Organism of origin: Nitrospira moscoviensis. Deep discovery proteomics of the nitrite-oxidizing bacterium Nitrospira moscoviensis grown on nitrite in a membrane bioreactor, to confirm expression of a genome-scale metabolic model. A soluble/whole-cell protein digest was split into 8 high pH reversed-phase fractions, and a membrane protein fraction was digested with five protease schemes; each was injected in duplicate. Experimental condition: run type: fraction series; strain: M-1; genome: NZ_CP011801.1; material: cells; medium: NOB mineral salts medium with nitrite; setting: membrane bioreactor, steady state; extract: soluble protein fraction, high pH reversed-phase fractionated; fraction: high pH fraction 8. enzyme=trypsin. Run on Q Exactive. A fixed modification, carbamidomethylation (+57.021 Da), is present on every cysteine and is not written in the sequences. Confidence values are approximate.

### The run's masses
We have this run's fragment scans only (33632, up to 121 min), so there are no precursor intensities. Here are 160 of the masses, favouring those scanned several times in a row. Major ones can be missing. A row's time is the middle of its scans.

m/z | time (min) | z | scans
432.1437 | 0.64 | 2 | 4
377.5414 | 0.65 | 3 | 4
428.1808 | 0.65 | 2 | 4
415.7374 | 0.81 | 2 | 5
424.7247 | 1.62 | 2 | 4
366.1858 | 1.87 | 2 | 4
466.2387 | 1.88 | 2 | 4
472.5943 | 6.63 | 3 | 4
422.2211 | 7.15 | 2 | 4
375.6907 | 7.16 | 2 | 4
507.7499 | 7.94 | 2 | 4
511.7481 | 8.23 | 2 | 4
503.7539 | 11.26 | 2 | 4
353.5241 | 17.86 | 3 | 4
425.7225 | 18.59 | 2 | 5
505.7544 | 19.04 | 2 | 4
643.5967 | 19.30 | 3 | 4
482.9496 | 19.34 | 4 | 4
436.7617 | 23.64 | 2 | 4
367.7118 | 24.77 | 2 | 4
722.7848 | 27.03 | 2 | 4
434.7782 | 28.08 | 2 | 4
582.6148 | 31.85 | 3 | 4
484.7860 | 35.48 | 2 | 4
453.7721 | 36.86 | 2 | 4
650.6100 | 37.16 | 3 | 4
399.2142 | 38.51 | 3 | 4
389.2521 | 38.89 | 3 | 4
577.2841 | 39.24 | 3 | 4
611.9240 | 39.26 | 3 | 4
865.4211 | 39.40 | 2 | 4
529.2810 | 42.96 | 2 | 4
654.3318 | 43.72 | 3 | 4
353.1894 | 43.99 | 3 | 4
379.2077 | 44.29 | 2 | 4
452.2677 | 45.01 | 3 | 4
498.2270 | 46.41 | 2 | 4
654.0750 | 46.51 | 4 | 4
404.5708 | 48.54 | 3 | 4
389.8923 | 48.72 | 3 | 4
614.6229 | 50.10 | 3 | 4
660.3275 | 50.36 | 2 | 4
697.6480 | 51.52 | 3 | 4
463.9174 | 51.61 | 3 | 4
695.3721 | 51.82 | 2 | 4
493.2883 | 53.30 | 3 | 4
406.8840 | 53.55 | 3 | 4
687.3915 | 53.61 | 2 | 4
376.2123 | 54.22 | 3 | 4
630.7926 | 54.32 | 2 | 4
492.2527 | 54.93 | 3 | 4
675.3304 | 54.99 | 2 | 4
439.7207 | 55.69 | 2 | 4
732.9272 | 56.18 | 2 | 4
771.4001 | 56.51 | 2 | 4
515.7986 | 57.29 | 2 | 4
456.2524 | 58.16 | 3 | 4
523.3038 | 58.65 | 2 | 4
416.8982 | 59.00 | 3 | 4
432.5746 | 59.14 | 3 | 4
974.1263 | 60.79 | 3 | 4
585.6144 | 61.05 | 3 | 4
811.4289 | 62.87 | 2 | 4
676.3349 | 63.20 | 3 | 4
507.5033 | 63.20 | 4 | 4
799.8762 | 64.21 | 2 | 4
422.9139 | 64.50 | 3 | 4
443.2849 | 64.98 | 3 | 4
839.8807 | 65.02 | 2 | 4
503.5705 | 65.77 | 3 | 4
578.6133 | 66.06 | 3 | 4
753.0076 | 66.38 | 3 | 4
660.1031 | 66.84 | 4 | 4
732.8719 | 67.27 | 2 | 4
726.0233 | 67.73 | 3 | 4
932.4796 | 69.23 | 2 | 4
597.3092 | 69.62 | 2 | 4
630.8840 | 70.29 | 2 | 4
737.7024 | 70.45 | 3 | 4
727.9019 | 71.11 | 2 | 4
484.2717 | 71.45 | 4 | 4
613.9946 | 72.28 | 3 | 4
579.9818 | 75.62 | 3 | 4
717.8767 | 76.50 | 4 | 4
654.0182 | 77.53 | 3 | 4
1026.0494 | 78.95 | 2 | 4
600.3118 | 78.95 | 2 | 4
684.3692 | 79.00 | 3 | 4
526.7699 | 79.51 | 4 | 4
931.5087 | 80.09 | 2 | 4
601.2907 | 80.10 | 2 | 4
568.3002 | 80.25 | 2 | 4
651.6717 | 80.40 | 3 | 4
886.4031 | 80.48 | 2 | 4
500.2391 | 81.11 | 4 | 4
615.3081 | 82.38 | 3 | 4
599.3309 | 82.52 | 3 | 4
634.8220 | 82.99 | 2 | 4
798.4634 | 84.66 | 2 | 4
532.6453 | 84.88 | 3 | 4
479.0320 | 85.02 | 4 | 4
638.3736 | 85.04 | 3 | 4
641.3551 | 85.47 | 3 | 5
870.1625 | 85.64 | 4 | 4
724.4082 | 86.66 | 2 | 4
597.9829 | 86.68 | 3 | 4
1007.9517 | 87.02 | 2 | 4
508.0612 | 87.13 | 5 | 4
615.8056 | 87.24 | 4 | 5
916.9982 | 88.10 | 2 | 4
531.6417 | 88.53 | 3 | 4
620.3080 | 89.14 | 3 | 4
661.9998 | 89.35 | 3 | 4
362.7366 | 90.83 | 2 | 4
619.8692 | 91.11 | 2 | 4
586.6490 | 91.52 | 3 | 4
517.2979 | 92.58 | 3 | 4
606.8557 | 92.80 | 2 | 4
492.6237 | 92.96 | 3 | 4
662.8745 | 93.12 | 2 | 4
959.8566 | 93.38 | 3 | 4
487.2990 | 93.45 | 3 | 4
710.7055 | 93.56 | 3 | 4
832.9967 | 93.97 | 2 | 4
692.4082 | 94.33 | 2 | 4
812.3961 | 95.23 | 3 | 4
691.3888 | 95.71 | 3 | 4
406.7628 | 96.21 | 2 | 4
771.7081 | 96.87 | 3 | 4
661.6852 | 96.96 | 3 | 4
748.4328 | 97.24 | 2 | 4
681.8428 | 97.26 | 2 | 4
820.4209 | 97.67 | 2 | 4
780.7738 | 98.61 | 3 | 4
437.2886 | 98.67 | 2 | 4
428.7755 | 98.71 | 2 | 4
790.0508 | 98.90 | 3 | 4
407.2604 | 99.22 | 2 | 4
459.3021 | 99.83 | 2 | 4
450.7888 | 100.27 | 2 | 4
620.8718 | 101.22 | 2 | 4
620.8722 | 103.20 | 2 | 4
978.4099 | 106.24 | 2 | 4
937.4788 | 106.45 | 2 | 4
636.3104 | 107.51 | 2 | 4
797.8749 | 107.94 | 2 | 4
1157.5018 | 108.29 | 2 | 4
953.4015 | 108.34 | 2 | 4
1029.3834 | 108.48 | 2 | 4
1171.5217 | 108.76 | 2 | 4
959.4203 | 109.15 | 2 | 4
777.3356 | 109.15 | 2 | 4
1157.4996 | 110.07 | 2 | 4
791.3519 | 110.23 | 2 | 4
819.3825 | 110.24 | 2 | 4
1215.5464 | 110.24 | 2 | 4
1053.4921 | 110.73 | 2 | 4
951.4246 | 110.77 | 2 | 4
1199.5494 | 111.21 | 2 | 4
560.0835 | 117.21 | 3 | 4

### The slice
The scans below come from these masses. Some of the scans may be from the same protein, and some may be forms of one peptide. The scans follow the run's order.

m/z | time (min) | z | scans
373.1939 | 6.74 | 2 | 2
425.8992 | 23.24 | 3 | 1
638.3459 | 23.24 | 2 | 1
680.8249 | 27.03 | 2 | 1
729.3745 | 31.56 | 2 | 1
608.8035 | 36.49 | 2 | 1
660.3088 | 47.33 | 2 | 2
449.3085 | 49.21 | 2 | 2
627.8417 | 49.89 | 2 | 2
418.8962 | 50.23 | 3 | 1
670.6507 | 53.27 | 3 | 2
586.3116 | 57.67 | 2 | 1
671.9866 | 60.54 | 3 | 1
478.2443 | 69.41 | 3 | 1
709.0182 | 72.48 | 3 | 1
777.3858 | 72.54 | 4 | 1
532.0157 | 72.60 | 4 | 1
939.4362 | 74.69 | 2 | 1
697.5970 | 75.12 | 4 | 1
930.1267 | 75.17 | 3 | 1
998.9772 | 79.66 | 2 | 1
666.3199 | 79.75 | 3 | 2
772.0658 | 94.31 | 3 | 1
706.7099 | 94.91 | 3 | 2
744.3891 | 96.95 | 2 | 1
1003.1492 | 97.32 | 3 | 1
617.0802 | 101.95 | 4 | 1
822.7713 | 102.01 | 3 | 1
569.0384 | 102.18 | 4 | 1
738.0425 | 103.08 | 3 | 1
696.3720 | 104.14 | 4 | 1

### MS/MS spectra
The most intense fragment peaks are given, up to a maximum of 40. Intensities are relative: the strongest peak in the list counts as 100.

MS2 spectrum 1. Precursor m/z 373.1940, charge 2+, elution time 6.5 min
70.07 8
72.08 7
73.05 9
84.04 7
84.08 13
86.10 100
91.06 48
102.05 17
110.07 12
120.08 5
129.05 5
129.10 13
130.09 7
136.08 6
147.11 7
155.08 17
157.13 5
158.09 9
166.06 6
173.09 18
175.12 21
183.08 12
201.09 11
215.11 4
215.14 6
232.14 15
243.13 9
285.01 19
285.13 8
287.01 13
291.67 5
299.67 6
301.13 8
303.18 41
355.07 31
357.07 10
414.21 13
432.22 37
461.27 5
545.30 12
Matched peaks: y1 +R (175.12), y2 +G (232.14), y3 +A (303.18), y4 +E (432.22), y5 +L (545.30), b2 +EA (201.09), y1-NH3 (158.09), y2-NH3 (215.11), y4-H2O (414.21), y6-H2O(2+) (299.67), b2-H2O (183.08), a1 (102.05), a2 (173.09), int. LE-CO (215.14), int. LE (243.13), immonium E-H2O (84.04), immonium L/I (86.10)
Call: EALEAGR [0.99]

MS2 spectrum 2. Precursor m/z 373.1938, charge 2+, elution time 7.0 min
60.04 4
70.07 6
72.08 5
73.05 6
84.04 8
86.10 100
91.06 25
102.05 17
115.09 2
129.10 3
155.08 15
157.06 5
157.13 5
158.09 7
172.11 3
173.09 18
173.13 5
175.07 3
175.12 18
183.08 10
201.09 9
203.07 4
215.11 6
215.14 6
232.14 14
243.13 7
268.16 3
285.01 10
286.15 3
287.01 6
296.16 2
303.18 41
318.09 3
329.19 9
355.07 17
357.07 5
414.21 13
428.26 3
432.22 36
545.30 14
The same precursor as scan 1 and at about the same time. Shared peaks include that scan's b2, y1, y2, y3, y4 and y5.
Matched peaks: y1 +R (175.12), y2 +G (232.14), y3 +A (303.18), y4 +E (432.22), y5 +L (545.30), b2 +EA (201.09), y1-NH3 (158.09), y2-NH3 (215.11), y3-NH3 (286.15), y4-H2O (414.21), b2-H2O (183.08), b3-H2O (296.16), a1 (102.05), a2 (173.09), int. LE-CO (215.14), int. LE (243.13), immonium E-H2O (84.04), immonium L/I (86.10)
Call: EALEAGR [0.99]

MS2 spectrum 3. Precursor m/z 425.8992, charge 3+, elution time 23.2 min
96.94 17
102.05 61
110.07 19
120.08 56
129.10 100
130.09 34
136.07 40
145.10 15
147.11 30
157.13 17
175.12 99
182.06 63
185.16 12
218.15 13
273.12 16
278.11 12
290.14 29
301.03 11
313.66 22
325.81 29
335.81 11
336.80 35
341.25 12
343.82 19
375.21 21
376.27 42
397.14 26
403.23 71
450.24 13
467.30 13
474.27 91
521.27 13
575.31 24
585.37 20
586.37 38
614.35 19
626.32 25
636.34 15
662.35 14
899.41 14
Matched peaks: y1 +R (175.12), y2 +D (290.14), y3 +L (403.23), y4 +A (474.27), y5 +T (575.31), y6 +S (662.35), b3 +KLV (341.25), b6 +GSE (614.35), y2-NH3 (273.12), b5-H2O (467.30), immonium E (102.05)
Call: KLVGSESTALDR [0.99]

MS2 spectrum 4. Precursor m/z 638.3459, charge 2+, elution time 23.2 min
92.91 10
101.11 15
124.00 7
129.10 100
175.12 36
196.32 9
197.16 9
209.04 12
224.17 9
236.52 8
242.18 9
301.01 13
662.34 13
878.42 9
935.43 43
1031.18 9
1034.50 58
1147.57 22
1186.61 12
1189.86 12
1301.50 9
Matched peaks: y1 +R (175.12), y6 (662.34), y8 +SE (878.42), y9 +G (935.43), y10 +V (1034.50), y11 +L (1147.57), b2 +KL (242.18), b2-H2O (224.17), a1 (101.11)
Call: KLVGSESTALDR [0.90]

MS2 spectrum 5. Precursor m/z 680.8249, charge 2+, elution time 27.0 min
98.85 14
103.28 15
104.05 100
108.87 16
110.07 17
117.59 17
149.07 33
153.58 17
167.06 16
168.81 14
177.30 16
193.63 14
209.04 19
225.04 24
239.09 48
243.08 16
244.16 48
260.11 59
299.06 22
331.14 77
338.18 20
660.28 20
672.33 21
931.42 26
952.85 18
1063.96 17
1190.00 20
Matched peaks: y2 +PK (244.16), y6 (672.33), b2 +MQ (260.11), b3 +A (331.14), b2-NH3 (243.08), immonium M (104.05), immonium H (110.07)
Call: MQAVMQAYGHPK [0.90]

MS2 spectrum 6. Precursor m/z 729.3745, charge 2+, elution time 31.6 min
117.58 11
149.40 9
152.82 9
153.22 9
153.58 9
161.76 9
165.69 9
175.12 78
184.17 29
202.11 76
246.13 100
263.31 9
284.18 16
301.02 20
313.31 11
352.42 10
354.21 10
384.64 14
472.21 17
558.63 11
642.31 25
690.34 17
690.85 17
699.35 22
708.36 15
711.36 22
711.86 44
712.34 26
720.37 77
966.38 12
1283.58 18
Matched peaks: y1 +R (175.12), b4 (472.21), b6 +NL (699.35), b11(2+) (642.31), p-H2O(2+) (720.37)
Call: RAEDNLRELADR [0.90]

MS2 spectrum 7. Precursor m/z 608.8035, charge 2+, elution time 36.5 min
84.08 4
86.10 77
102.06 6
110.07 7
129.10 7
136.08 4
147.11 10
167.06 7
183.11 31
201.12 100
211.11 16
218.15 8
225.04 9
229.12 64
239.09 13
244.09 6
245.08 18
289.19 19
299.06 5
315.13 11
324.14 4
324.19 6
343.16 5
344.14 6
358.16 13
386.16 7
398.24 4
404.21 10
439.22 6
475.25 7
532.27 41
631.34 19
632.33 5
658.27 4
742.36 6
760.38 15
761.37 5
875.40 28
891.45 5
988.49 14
Matched peaks: y1 +K (147.11), y2 +A (218.15), y3 +A (289.19), y4 +D (404.21), y5 +A (475.25), y6 +G (532.27), y7 +V (631.34), y8 +E (760.38), y9 +D (875.40), y10 +I (988.49), b2 +EV (229.12), b7 (742.36), y1-H2O (129.10), b2-H2O (211.11), b3-H2O (324.19), b4-H2O (439.22), a1 (102.06), a2 (201.12), int. GAD (244.09), int. DE (245.08), int. GADA (315.13), int. VGAD (343.16), int. DEV (344.14), int. IDE (358.16), immonium K-NH3 (84.08), immonium L/I (86.10)
Call: EVIDEVGADAAK [0.99]

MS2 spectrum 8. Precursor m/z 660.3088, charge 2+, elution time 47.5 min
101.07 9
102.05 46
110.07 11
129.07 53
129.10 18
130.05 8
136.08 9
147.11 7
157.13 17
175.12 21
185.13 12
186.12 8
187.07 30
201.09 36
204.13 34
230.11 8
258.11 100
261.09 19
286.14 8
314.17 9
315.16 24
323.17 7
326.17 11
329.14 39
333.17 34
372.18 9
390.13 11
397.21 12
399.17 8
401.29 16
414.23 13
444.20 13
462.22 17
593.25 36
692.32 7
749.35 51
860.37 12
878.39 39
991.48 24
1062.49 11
Matched peaks: y1 +K (147.11), y2 +G (204.13), y3 +E (333.17), y4 +E (462.22), y5 +M (593.25), y6 +V (692.32), y7 +G (749.35), y8 +E (878.39), y9 +L (991.48), b2 +AG (129.07), b3 +E (258.11), b4 +A (329.14), y1-H2O (129.10), y2-H2O (186.12), y3-H2O (315.16), y4-H2O (444.20), y8-H2O (860.37), a2 (101.07), a3 (230.11), int. AL-CO (157.13), int. AL (185.13), int. GE (187.07), int. EA (201.09), int. ME (261.09), int. EGV (286.14), int. EAL (314.17), int. MEE (390.13), immonium E (102.05)
Call: AGEALEGVMEEGK [0.99]

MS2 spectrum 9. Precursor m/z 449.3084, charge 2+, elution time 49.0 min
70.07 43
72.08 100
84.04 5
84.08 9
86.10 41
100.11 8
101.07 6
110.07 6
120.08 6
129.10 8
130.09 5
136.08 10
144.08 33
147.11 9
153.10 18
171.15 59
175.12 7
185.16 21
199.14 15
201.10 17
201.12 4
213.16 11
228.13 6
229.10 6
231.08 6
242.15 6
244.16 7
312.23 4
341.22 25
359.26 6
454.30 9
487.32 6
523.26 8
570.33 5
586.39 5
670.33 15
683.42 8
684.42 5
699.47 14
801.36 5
Matched peaks: y1 +K (147.11), y3 +LV (359.26), y4 +Q (487.32), y4(2+) (244.16), y5 +V (586.39), y6 +L (699.47), b2 +VV (199.14), b3 +L (312.23), y1-H2O (129.10), y1-NH3 (130.09), a2 (171.15), int. VL-CO (185.16), int. VL (213.16), int. VQ (228.13), int. QL (242.15), int. LVQ (341.22), int. LVQL (454.30), immonium V (72.08), immonium Q-NH3 (84.04), immonium K-NH3 (84.08), immonium L/I (86.10), immonium Q (101.07)
Call: VVLVQLVK [0.99]

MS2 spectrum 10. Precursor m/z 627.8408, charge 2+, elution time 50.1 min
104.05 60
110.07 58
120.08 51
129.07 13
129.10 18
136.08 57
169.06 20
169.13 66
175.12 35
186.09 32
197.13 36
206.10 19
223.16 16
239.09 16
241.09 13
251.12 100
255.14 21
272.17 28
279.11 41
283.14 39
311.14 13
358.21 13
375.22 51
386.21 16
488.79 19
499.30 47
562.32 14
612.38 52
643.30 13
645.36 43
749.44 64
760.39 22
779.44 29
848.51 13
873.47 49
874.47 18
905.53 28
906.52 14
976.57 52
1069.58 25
Matched peaks: y1 +R (175.12), y2 +P (272.17), y3 +N (386.21), y4 +L (499.30), y5 +I (612.38), y6 +H (749.44), y6(2+) (375.22), y7 +V (848.51), y8 +G (905.53), y9 +A (976.57), y9(2+) (488.79), y10(2+) +F (562.32), b2 +MF (279.11), b6 (643.30), y2-NH3 (255.14), a2 (251.12), int. AG (129.07), immonium M (104.05), immonium H (110.07), immonium F (120.08)
Call: MFAGVHILNPR [0.99]

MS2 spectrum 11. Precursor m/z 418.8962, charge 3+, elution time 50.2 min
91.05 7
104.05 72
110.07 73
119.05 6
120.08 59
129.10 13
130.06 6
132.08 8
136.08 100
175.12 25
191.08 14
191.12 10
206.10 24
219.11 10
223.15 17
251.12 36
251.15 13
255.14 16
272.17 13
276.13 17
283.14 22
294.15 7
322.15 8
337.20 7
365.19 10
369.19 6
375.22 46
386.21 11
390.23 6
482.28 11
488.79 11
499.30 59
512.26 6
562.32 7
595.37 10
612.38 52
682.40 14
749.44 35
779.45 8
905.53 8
Same neutral mass as scan 10, at another charge and at about the same time. The peaks in common include that scan's y3, y4, y5, y6, y6(2+), y8, y9(2+) and y10(2+).
Matched peaks: y1 +R (175.12), y2 +P (272.17), y3 +N (386.21), y4 +L (499.30), y5 +I (612.38), y6 +H (749.44), y6(2+) (375.22), y8 +GV (905.53), y9(2+) +A (488.79), y10(2+) +F (562.32), b6(2+) (322.15), y2-NH3 (255.14), y3-NH3 (369.19), a2 (251.12), int. FA-CO (191.12), int. FA (219.11), int. HI-CO (223.15), int. HI (251.15), int. FAG (276.13), int. GVH (294.15), int. AGVH (365.19), immonium M (104.05), immonium H (110.07), immonium F (120.08)
Call: MFAGVHILNPR [0.99]

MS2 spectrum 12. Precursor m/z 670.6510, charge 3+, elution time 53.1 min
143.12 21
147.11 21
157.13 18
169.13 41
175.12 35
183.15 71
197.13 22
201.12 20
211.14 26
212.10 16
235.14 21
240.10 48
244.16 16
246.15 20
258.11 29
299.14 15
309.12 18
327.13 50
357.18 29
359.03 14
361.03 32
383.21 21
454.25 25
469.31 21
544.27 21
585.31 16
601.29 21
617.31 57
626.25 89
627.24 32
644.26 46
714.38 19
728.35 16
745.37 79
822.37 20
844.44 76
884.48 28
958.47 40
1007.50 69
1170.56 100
Matched peaks: y1 +R (175.12), y2 +A (246.15), y3 +H (383.21), y4 +A (454.25), y5 +Y (617.31), y6 +Q (745.37), y7 +V (844.44), y8 +Y (1007.50), y9 +Y (1170.56), b6 (644.26), y6-NH3 (728.35), b2-NH3 (240.10), b3-NH3 (327.13), b6-H2O (626.25), b6-NH3 (627.24), b8-H2O (822.37), int. PV-CO (169.13), int. PV (197.13), int. NP (212.10)
Call: QQSADNPVYYVQYAHAR [0.99]

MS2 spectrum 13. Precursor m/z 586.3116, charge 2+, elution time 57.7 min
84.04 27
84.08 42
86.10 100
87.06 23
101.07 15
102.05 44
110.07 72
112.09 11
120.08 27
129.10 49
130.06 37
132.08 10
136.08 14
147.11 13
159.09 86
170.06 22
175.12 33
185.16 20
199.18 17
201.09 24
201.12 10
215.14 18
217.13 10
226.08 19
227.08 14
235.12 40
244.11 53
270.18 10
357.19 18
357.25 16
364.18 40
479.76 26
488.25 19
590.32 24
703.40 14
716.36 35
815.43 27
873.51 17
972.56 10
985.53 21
Matched peaks: y1 +R (175.12), y5 (488.25), y7 +EV (716.36), y8 +V (815.43), y10 +GL (985.53), b2 +WG (244.11), b3 +L (357.19), int. GLV (270.18), immonium E-H2O (84.04), immonium L/I (86.10), immonium N (87.06), immonium E (102.05), immonium R-NH3 (112.09), immonium W (159.09)
Call: WGLVEVAAGNR [0.99]

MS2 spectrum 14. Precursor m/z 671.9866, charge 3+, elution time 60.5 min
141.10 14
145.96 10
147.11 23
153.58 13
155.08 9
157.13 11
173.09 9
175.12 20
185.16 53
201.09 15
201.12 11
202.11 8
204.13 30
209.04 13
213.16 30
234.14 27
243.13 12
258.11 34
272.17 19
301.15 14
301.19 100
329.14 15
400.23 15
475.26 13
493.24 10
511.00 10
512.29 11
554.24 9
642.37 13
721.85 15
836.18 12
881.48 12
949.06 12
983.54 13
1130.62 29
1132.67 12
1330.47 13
Matched peaks: y1 +K (147.11), y2 +S (234.14), y8 (881.48), y13(2+) (721.85), b3 +AGE (258.11), b4 +A (329.14), y3-H2O(2+) (173.09)
Call: AGEALEGVM[Oxidation]EEGKSFVESK via the M+1 peak [0.90]

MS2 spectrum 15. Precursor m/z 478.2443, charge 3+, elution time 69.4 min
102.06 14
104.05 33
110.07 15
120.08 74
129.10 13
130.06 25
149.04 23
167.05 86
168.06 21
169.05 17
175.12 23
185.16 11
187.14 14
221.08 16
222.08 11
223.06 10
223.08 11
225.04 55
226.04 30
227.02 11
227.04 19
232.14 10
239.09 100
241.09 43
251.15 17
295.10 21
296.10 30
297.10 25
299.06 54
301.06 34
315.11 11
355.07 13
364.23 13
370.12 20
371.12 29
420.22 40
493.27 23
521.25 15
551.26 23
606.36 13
Matched peaks: y1 +R (175.12), y2 +G (232.14), y4 +ST (420.22), y5 +M (551.26), b2 +LH (251.15), b3 +L (364.23), b4 +E (493.27), b5 +L (606.36), immonium E (102.06), immonium M (104.05), immonium H (110.07), immonium F (120.08)
Call: LHLELFEMSTGR [0.99]

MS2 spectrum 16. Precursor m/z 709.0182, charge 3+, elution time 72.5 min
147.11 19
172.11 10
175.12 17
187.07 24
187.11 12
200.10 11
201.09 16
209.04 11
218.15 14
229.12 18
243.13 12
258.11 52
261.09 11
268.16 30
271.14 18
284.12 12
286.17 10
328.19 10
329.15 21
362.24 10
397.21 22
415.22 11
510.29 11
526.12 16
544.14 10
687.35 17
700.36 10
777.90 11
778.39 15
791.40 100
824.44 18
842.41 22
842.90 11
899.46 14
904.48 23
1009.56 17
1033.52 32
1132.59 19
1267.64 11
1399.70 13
Against scan 8, the neutral mass is about 805.43 Da heavier. Shared peaks include scan 8's b3, b4 and y1. Shifted by that mass: scan 8's y2 to 1009.56 (y9 here), y4 to 1267.64 (y11 here).
Matched peaks: y1 +K (147.11), y3 +SK (362.24), y7 (824.44), y9 +GK (1009.56), y11 +EE (1267.64), y14(2+) +GVM (777.90), y15(2+) +E (842.41), b3 +AGE (258.11), b4 +A (329.15)
Call: AGEALEGVMEEGKSFVESKK [0.90]

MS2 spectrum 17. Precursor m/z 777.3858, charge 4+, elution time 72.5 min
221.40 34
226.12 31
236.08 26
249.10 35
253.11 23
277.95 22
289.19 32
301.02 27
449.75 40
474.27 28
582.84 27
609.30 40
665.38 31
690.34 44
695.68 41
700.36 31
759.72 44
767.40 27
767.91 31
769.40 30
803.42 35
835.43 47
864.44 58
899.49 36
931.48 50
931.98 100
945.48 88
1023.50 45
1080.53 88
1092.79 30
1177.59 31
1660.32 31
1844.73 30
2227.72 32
Matched peaks: y4 (474.27), y6 +TD (690.34), y7 +I (803.42), y9 +GY (1023.50), y10 +G (1080.53), y11(2+) +H (609.30), b14(2+) (835.43), b16(2+) +GY (945.48), b13-NH3(2+) (769.40)
Call: YRELLGRPVPFPEDGYHGGYITDVAER [0.90]

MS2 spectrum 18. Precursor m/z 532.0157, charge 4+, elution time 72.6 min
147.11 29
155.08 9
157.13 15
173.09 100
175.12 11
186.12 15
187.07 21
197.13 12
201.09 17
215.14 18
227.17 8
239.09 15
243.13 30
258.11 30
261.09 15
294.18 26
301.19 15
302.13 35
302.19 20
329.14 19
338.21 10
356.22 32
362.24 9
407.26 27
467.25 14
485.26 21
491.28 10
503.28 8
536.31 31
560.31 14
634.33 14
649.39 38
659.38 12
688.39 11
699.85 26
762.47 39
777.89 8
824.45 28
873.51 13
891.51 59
The same neutral mass as scan 16, at another charge and at about the same time. The peaks in common include scan 16's b3, b4, y1, y3, y7 and y14(2+).
Matched peaks: y1 +K (147.11), y3 +SK (362.24), y4 +E (491.28), y7 +SFV (824.45), y11(2+) (634.33), y12(2+) +M (699.85), y14(2+) +GV (777.89), b3 +AGE (258.11), b4 +A (329.14)
Call: AGEALEGVMEEGKSFVESKK [0.90]
Looks chimeric with: TAEIIELFK, charge 2, m/z 532.30; its peaks: b2 (173.09), y2 (294.18), b3 (302.13), y3 (407.26), y5 (649.39), y6 (762.47), y7 (891.51)

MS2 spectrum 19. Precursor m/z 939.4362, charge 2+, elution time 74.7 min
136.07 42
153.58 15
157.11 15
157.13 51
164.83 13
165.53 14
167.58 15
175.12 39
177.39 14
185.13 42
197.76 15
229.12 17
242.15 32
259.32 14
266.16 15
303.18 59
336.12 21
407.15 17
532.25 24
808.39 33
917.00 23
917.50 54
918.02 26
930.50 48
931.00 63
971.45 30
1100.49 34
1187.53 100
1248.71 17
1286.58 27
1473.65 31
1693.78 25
Matched peaks: y1 +R (175.12), y3 +AG (303.18), y5 +ND (532.25), y7 +YI (808.39), y8 +Y (971.45), y9 +E (1100.49), y10 +S (1187.53), b2 +AI (185.13), b3 +G (242.15), y1-H2O (157.11), a2 (157.13), int. GYD (336.12), int. GYDA (407.15), immonium Y (136.07)
Call: AIGYDAVSEYYINDAGR via the M+1 peak [0.99]

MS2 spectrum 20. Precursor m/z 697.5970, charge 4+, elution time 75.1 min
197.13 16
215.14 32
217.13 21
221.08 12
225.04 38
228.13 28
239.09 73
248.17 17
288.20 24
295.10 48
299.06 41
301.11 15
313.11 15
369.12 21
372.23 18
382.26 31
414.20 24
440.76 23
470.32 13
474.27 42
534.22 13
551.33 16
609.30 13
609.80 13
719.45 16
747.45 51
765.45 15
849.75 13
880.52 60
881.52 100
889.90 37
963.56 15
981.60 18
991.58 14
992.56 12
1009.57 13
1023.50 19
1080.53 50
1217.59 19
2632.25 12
Against scan 17, this peptide measures about 319.16 Da lighter. Recurring here: that scan's y4, y9, y10 and y11(2+).
Matched peaks: y4 (474.27), y9 (1023.50), y10 +G (1080.53), y11 +H (1217.59), y11(2+) (609.30), y16(2+) (889.90), b7 (765.45), b9 +PF (1009.57), b5-H2O (551.33), b7-H2O (747.45), b9-H2O (991.58), b9-NH3 (992.56), a2 (215.14), y11(2+)+i (609.80)
Call: ELLGRPVPFPEDGYHGGYITDVAER [0.90]

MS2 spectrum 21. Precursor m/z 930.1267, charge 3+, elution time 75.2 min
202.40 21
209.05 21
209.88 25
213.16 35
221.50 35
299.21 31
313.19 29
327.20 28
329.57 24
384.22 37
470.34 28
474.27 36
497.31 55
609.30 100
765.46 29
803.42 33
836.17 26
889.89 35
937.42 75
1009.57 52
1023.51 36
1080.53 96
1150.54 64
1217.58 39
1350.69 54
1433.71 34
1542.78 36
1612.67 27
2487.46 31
Matched peaks: y4 (474.27), y7 +ITD (803.42), y9 +GY (1023.51), y10 +G (1080.53), y11 +H (1217.58), y11(2+) (609.30), y16(2+) (889.89), b7 (765.46), b9 +PF (1009.57), b12 +PED (1350.69)
Call: ELLGRPVPFPEDGYHGGYITDVAER via the M+1 peak [0.90]

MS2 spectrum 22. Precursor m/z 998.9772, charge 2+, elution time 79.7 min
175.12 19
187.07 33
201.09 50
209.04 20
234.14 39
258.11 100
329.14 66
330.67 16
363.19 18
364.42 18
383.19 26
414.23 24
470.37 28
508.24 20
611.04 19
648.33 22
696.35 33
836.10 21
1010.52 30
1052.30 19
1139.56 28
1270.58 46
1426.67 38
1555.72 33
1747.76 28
Against scan 16, the neutral mass is about 128.09 Da lighter. The peaks in common include scan 16's b3 and b4. Shifted by that mass: that scan's y3 to 234.14 (y2 here), y7 to 696.35 (y6 here), y11 to 1139.56 (y10 here).
Matched peaks: y2 +SK (234.14), y3 +E (363.19), y6 +SFV (696.35), y9 +EGK (1010.52), y10 +E (1139.56), y11 +M (1270.58), y13 +GV (1426.67), y14 +E (1555.72), b3 +AGE (258.11), b4 +A (329.14), int. GE (187.07), int. EA (201.09)
Call: AGEALEGVMEEGKSFVESK [0.99]

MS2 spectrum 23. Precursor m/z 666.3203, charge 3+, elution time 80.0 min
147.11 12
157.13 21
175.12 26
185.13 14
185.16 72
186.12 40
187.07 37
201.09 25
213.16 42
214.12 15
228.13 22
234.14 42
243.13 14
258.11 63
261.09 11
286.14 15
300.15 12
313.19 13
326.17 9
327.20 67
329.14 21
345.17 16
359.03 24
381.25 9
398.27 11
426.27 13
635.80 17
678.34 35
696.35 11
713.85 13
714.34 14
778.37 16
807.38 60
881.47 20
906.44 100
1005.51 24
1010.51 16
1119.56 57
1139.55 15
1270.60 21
The same neutral mass as scan 22, in a different charge state and at about the same time. The peaks in common include scan 22's b3, b4, y2, y6, y9, y10 and y11.
Matched peaks: y1 +K (147.11), y2 +S (234.14), y6 (696.35), y8 +GK (881.47), y9 +E (1010.51), y10 +E (1139.55), y11 +M (1270.60), y11(2+) (635.80), y13(2+) +GV (713.85), y14(2+) +E (778.37), b3 +AGE (258.11), b4 +A (329.14), y3-H2O (345.17), y6-H2O (678.34), int. EGV (286.14), int. LEG (300.15), y13(2+)+i (714.34)
Call: AGEALEGVMEEGKSFVESK [0.99]

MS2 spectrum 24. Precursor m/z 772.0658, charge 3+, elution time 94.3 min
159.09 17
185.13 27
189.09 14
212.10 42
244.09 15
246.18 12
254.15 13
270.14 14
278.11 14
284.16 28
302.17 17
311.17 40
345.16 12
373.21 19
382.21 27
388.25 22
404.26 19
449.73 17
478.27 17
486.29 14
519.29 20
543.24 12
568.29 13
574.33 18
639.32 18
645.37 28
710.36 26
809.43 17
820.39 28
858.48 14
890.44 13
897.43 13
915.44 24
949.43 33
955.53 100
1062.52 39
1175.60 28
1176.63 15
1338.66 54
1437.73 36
Matched peaks: y2 +VK (246.18), y4 +AA (388.25), y5 +W (574.33), y6 +A (645.37), y8 +NV (858.48), y9 +P (955.53), y9(2+) (478.27), b2 +TS (189.09), b3 +L (302.17), b4 +A (373.21), b5 +L (486.29), b9 (915.44), y10-NH3(2+) (519.29), b3-H2O (284.16), b9-H2O (897.43), int. LA (185.13), int. PN (212.10), int. VPN (311.17), int. AVPN (382.21), int. PNVAW (568.29), int. PNVAWA (639.32), immonium W (159.09)
Call: TSLALDDAQICAVPNVAWAAVK via the M+1 peak [0.99]

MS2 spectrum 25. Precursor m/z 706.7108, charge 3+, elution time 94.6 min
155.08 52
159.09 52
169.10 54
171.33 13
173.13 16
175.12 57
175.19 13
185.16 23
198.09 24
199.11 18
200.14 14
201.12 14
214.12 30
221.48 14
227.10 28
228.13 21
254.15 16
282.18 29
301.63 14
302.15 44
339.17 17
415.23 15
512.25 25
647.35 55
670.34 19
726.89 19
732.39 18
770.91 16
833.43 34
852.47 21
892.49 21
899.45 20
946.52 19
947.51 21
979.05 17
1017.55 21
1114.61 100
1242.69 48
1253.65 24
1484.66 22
Matched peaks: y1 +R (175.12), y5 (647.35), y6 +W (833.43), y7 +L (946.52), y8 +A (1017.55), y9 +P (1114.61), y10 +K (1242.69), y14(2+) (852.47), b2 +PG (155.08), b3 +F (302.15), b4 +L (415.23), b5-NH3 (512.25), int. PA (169.10), int. TV-CO (173.13), int. LN-CO (200.14), int. TV (201.12), int. LN (228.13), int. PAL (282.18), immonium W (159.09)
Call: PGFLNM[Oxidation]TVKPALWMEVLR [0.99]

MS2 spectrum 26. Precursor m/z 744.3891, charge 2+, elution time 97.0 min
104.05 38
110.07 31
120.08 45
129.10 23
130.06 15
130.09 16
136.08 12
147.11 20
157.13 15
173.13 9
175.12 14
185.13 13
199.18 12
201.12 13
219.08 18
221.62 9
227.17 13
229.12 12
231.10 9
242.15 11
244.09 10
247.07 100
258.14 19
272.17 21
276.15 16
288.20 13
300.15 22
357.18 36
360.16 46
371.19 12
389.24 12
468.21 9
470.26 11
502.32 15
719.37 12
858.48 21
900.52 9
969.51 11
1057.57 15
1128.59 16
Matched peaks: y1 +K (147.11), y2 +E (276.15), y3 +I (389.24), y4 +L (502.32), y7 +LDQ (858.48), y9 +AQ (1057.57), b2 +MD (247.07), b3 +L (360.16), y1-H2O (129.10), y1-NH3 (130.09), y2-H2O (258.14), y8-NH3 (969.51), a2 (219.08), int. LA-CO (157.13), int. LA (185.13), int. LI-CO (199.18), int. DL-CO (201.12), int. LI (227.17), int. DL (229.12), int. QL (242.15), int. DQ (244.09), int. DLA (300.15), int. QLD (357.18), int. DLAA (371.19), immonium M (104.05)
Call: MDLAAQLDQLIEK [0.99]

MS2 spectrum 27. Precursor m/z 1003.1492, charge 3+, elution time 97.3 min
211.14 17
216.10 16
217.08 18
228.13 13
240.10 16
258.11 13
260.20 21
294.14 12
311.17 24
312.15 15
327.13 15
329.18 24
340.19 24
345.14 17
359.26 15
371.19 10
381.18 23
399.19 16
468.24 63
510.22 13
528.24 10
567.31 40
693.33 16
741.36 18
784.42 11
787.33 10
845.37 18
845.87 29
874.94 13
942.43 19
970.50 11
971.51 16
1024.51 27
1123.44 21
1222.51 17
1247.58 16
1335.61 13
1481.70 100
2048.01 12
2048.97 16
Matched peaks: y2 +LK (260.20), y3 +V (359.26), y6 +YFD (784.42), y10 (1247.58), y12 +PH (1481.70), y12(2+) (741.36), y17 (2048.01), y17(2+) (1024.51), b2 +QS (216.10), b3 +L (329.18), b3-H2O (311.17), b3-NH3 (312.15), b4-NH3 (399.19), b7-NH3 (787.33), b9-H2O (942.43), int. PL (211.14), int. SE (217.08), int. QV (228.13), int. EQ-H2O (240.10), int. EQ (258.11), int. SEQ-H2O (327.13), int. PLE (340.19), int. SEQ (345.14), int. LEQ (371.19), int. PLEQ (468.24), int. PLEQV (567.31)
Call: QSLSEQMGVPLEQVPHNYGEYFDVLK [0.90]

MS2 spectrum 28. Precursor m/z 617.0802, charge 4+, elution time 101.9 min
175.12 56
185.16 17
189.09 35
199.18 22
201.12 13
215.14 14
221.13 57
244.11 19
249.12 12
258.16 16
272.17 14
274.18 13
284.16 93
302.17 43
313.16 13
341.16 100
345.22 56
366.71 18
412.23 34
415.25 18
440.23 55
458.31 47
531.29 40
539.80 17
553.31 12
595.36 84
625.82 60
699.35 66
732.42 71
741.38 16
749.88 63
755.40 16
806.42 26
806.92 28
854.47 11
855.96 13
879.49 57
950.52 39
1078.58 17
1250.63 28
Matched peaks: y1 +R (175.12), y2 +V (274.18), y3 +A (345.22), y4 +I (458.31), y5 +H (595.36), y6 +H (732.42), y6(2+) (366.71), y7 +F (879.49), y8 +A (950.52), y9 +Q (1078.58), y9(2+) (539.80), y11 +GD (1250.63), y11(2+) (625.82), y12(2+) +F (699.35), y13(2+) +T (749.88), y14(2+) +I (806.42), y15(2+) +V (855.96), b2 +TS (189.09), b3 +I (302.17), b4 +I (415.25), b7 +PGW (755.40), b8 +V (854.47), y9-NH3(2+) (531.29), b3-H2O (284.16), int. SI (201.12), int. IT (215.14), int. TF-CO (221.13), int. TF (249.12), int. PGW (341.16), int. PGWV (440.23), int. PGWVI (553.31), y14(2+)+i (806.92)
Call: TSIIPGWVITFGDQAFHHIAVR [0.99]

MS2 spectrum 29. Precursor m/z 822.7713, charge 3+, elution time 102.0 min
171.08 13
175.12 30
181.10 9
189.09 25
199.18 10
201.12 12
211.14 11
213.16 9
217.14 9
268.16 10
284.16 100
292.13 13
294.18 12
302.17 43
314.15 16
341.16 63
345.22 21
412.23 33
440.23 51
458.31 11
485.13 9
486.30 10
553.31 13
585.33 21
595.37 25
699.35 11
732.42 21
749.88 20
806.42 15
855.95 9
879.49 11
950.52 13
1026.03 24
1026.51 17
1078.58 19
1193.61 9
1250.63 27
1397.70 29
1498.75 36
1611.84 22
Matched peaks: y1 +R (175.12), y3 +AV (345.22), y4 +I (458.31), y5 +H (595.37), y6 +H (732.42), y7 +F (879.49), y8 +A (950.52), y9 +Q (1078.58), y10 +D (1193.61), y11 +G (1250.63), y12 +F (1397.70), y12(2+) (699.35), y13 +T (1498.75), y13(2+) (749.88), y14 +I (1611.84), y14(2+) (806.42), y15(2+) +V (855.95), y18(2+) +PGW (1026.03), b2 +TS (189.09), b3 +I (302.17), b2-H2O (171.08), b3-H2O (284.16), int. SI (201.12), int. IP (211.14), int. VI (213.16), int. IPG (268.16), int. PGW (341.16), int. PGWV (440.23), int. PGWVI (553.31)
Call: TSIIPGWVITFGDQAFHHIAVR via the M+1 peak [0.99]

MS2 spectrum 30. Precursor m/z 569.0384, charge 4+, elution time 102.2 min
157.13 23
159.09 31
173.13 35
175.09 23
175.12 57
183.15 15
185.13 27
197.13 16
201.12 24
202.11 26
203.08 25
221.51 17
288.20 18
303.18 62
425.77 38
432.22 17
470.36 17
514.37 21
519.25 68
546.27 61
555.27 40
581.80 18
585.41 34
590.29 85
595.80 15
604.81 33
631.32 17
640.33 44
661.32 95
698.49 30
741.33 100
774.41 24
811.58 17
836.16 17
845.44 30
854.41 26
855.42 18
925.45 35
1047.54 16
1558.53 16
Matched peaks: y1 +R (175.12), y2 +Q (303.18), y3 +E (432.22), y4 +S (519.25), y5 +A (590.29), y6 +A (661.32), y7 +L (774.41), y8 +A (845.44), b6 (741.33), b7 +L (854.41), b8 +A (925.45), b10-H2O(2+) (555.27), b11-H2O(2+) (604.81), b12-H2O(2+) (640.33), int. LA-CO (157.13), int. TV-CO (173.13), int. AM-CO (175.09), int. LA (185.13), int. TV (201.12), int. AM (203.08), immonium W (159.09)
Call: RPEWGDLATTVAMALAASEQR [0.99]
Looks chimeric with: GPQALTEAQLLAILLR, charge 3, m/z 569.68; its peaks: y2 (288.20), y4 (514.37), y5 (585.41), y6 (698.49), y7 (811.58)

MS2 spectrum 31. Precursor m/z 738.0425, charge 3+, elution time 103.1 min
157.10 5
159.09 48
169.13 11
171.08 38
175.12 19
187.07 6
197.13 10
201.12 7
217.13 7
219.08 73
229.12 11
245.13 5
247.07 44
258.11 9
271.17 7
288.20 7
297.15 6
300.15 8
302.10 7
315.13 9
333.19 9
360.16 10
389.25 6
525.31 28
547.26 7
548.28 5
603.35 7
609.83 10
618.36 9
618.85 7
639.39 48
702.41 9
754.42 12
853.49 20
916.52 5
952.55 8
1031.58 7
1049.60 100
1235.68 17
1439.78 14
Matched peaks: y1 +R (175.12), y2 +L (288.20), y3 +T (389.25), y5 +HL (639.39), y6 +D (754.42), y7 +V (853.49), y8 +V (952.55), y9 +P (1049.60), y9(2+) (525.31), y10 +W (1235.68), y12 +GF (1439.78), b2 +DM (247.07), b3 +L (360.16), y2-NH3 (271.17), y10-NH3(2+) (609.83), a2 (219.08), int. GV (157.10), int. PV-CO (169.13), int. DA (187.07), int. PV (197.13), int. LD-CO (201.12), int. ML-CO (217.13), int. LD (229.12), int. ML (245.13), int. DAA (258.11), int. LDA (300.15), int. DAAG (315.13), int. PVVDH (548.28), immonium W (159.09)
Call: DMLDAAGVGFWPVVDHLTLR [0.99]

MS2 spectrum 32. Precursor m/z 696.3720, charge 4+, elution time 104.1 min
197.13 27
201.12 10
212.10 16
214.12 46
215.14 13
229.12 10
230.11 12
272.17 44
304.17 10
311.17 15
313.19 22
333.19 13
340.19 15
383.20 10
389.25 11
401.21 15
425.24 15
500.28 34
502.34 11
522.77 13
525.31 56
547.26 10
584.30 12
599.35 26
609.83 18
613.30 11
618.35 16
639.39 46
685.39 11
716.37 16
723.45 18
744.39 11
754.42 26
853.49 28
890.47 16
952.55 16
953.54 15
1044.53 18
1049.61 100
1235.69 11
Matched peaks: y3 +TLR (389.25), y4 +L (502.34), y5 +H (639.39), y6 +D (754.42), y7 +V (853.49), y8 +V (952.55), y9 +P (1049.61), y9(2+) (525.31), y10 +W (1235.69), y10(2+) (618.35), b3 +AAS (230.11), b7 (685.39), b10 +MLD (1044.53), b10(2+) (522.77), y10-NH3(2+) (609.83), b3-H2O (212.10), b4-H2O (311.17), int. PV (197.13), int. LD-CO (201.12), int. GVG (214.12), int. LT (215.14), int. LD (229.12), int. VGF (304.17)
Call: AASVLKDMLDAAGVGFWPVVDHLTLR via the M+1 peak [0.90]

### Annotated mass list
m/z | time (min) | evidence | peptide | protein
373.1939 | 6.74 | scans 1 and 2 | EALEAGR | YtxH domain-containing protein (A0A0K2GGS7)
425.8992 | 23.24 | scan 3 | KLVGSESTALDR | Uncharacterized protein (A0A0K2GI29)
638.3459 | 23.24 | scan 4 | KLVGSESTALDR | Uncharacterized protein (A0A0K2GI29)
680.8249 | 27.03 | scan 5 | MQAVMQAYGHPK | argS
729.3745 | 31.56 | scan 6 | RAEDNLRELADR | YtxH domain-containing protein (A0A0K2GGS7)
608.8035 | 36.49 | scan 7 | EVIDEVGADAAK | argS
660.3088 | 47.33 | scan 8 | AGEALEGVMEEGK | YtxH domain-containing protein (A0A0K2GGS7)
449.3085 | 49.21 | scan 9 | VVLVQLVK | argS
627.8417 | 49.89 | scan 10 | MFAGVHILNPR | Putative Nucleotidyl transferase (A0A0K2GGR4)
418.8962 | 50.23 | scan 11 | MFAGVHILNPR | Putative Nucleotidyl transferase (A0A0K2GGR4)
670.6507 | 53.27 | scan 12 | QQSADNPVYYVQYAHAR | argS
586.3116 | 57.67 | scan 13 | WGLVEVAAGNR | Putative Nucleotidyl transferase (A0A0K2GGR4)
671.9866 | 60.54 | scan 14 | AGEALEGVM[Oxidation]EEGKSFVESK via the M+1 peak | YtxH domain-containing protein (A0A0K2GGS7)
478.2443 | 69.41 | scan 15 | LHLELFEMSTGR | Uncharacterized protein (A0A0K2GDK2)
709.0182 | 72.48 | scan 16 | AGEALEGVMEEGKSFVESKK | YtxH domain-containing protein (A0A0K2GGS7)
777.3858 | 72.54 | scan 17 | YRELLGRPVPFPEDGYHGGYITDVAER | argS
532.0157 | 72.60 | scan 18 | AGEALEGVMEEGKSFVESKK | YtxH domain-containing protein (A0A0K2GGS7)
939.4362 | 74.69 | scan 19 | AIGYDAVSEYYINDAGR via the M+1 peak | argS
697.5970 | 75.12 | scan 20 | ELLGRPVPFPEDGYHGGYITDVAER | argS
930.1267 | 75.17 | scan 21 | ELLGRPVPFPEDGYHGGYITDVAER via the M+1 peak | argS
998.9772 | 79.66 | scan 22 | AGEALEGVMEEGKSFVESK | YtxH domain-containing protein (A0A0K2GGS7)
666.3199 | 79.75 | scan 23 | AGEALEGVMEEGKSFVESK | YtxH domain-containing protein (A0A0K2GGS7)
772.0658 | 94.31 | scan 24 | TSLALDDAQICAVPNVAWAAVK via the M+1 peak | Uncharacterized protein (A0A0K2GI29)
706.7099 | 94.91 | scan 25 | PGFLNM[Oxidation]TVKPALWMEVLR | argS
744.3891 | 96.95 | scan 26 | MDLAAQLDQLIEK | 2-oxoadipate dioxygenase/decarboxylase (A0A0K2GIL1)
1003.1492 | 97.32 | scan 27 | QSLSEQMGVPLEQVPHNYGEYFDVLK | Uncharacterized protein (A0A0K2GI29)
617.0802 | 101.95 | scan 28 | TSIIPGWVITFGDQAFHHIAVR | 2-oxoadipate dioxygenase/decarboxylase (A0A0K2GIL1)
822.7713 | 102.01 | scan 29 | TSIIPGWVITFGDQAFHHIAVR via the M+1 peak | 2-oxoadipate dioxygenase/decarboxylase (A0A0K2GIL1)
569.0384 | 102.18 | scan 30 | RPEWGDLATTVAMALAASEQR | argS
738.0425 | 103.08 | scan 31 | DMLDAAGVGFWPVVDHLTLR | 2-oxoadipate dioxygenase/decarboxylase (A0A0K2GIL1)
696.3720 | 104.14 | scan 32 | AASVLKDMLDAAGVGFWPVVDHLTLR via the M+1 peak | 2-oxoadipate dioxygenase/decarboxylase (A0A0K2GIL1)

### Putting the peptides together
- Scans 1, 2, 6, 8, 14, 16, 18, 22 and 23: 5 peptides of YtxH domain-containing protein (NITMOv2_3430, A0A0K2GGS7). These scans cover residues 53-84 and 89-95 of its 111 residues.
- Scans 3, 4, 24 and 27: 3 peptides of Uncharacterized protein (NITMOv2_4221, A0A0K2GI29). These scans cover residues 40-61, 87-98 and 107-132 of its 181 residues.
- Scans 5, 7, 9, 12, 17, 19, 20, 21, 25 and 30: 9 peptides of Arginine--tRNA ligase (argS, A0A0K2GGE3). These scans cover residues 45-65, 93-110, 163-179, 192-218, 355-366, 371-378, 400-411 and 432-448 of its 576 residues.
- Scans 10, 11 and 13: 2 peptides of Putative Nucleotidyl transferase (NITMOv2_3740, A0A0K2GGR4). These scans cover residues 141-151 and 170-180 of its 246 residues.
- Scans 26, 28, 29, 31 and 32: 4 peptides of 2-oxoadipate dioxygenase/decarboxylase (NITMOv2_4410, A0A0K2GIL1). These scans cover residues 1-13, 24-49 and 102-123 of its 198 residues.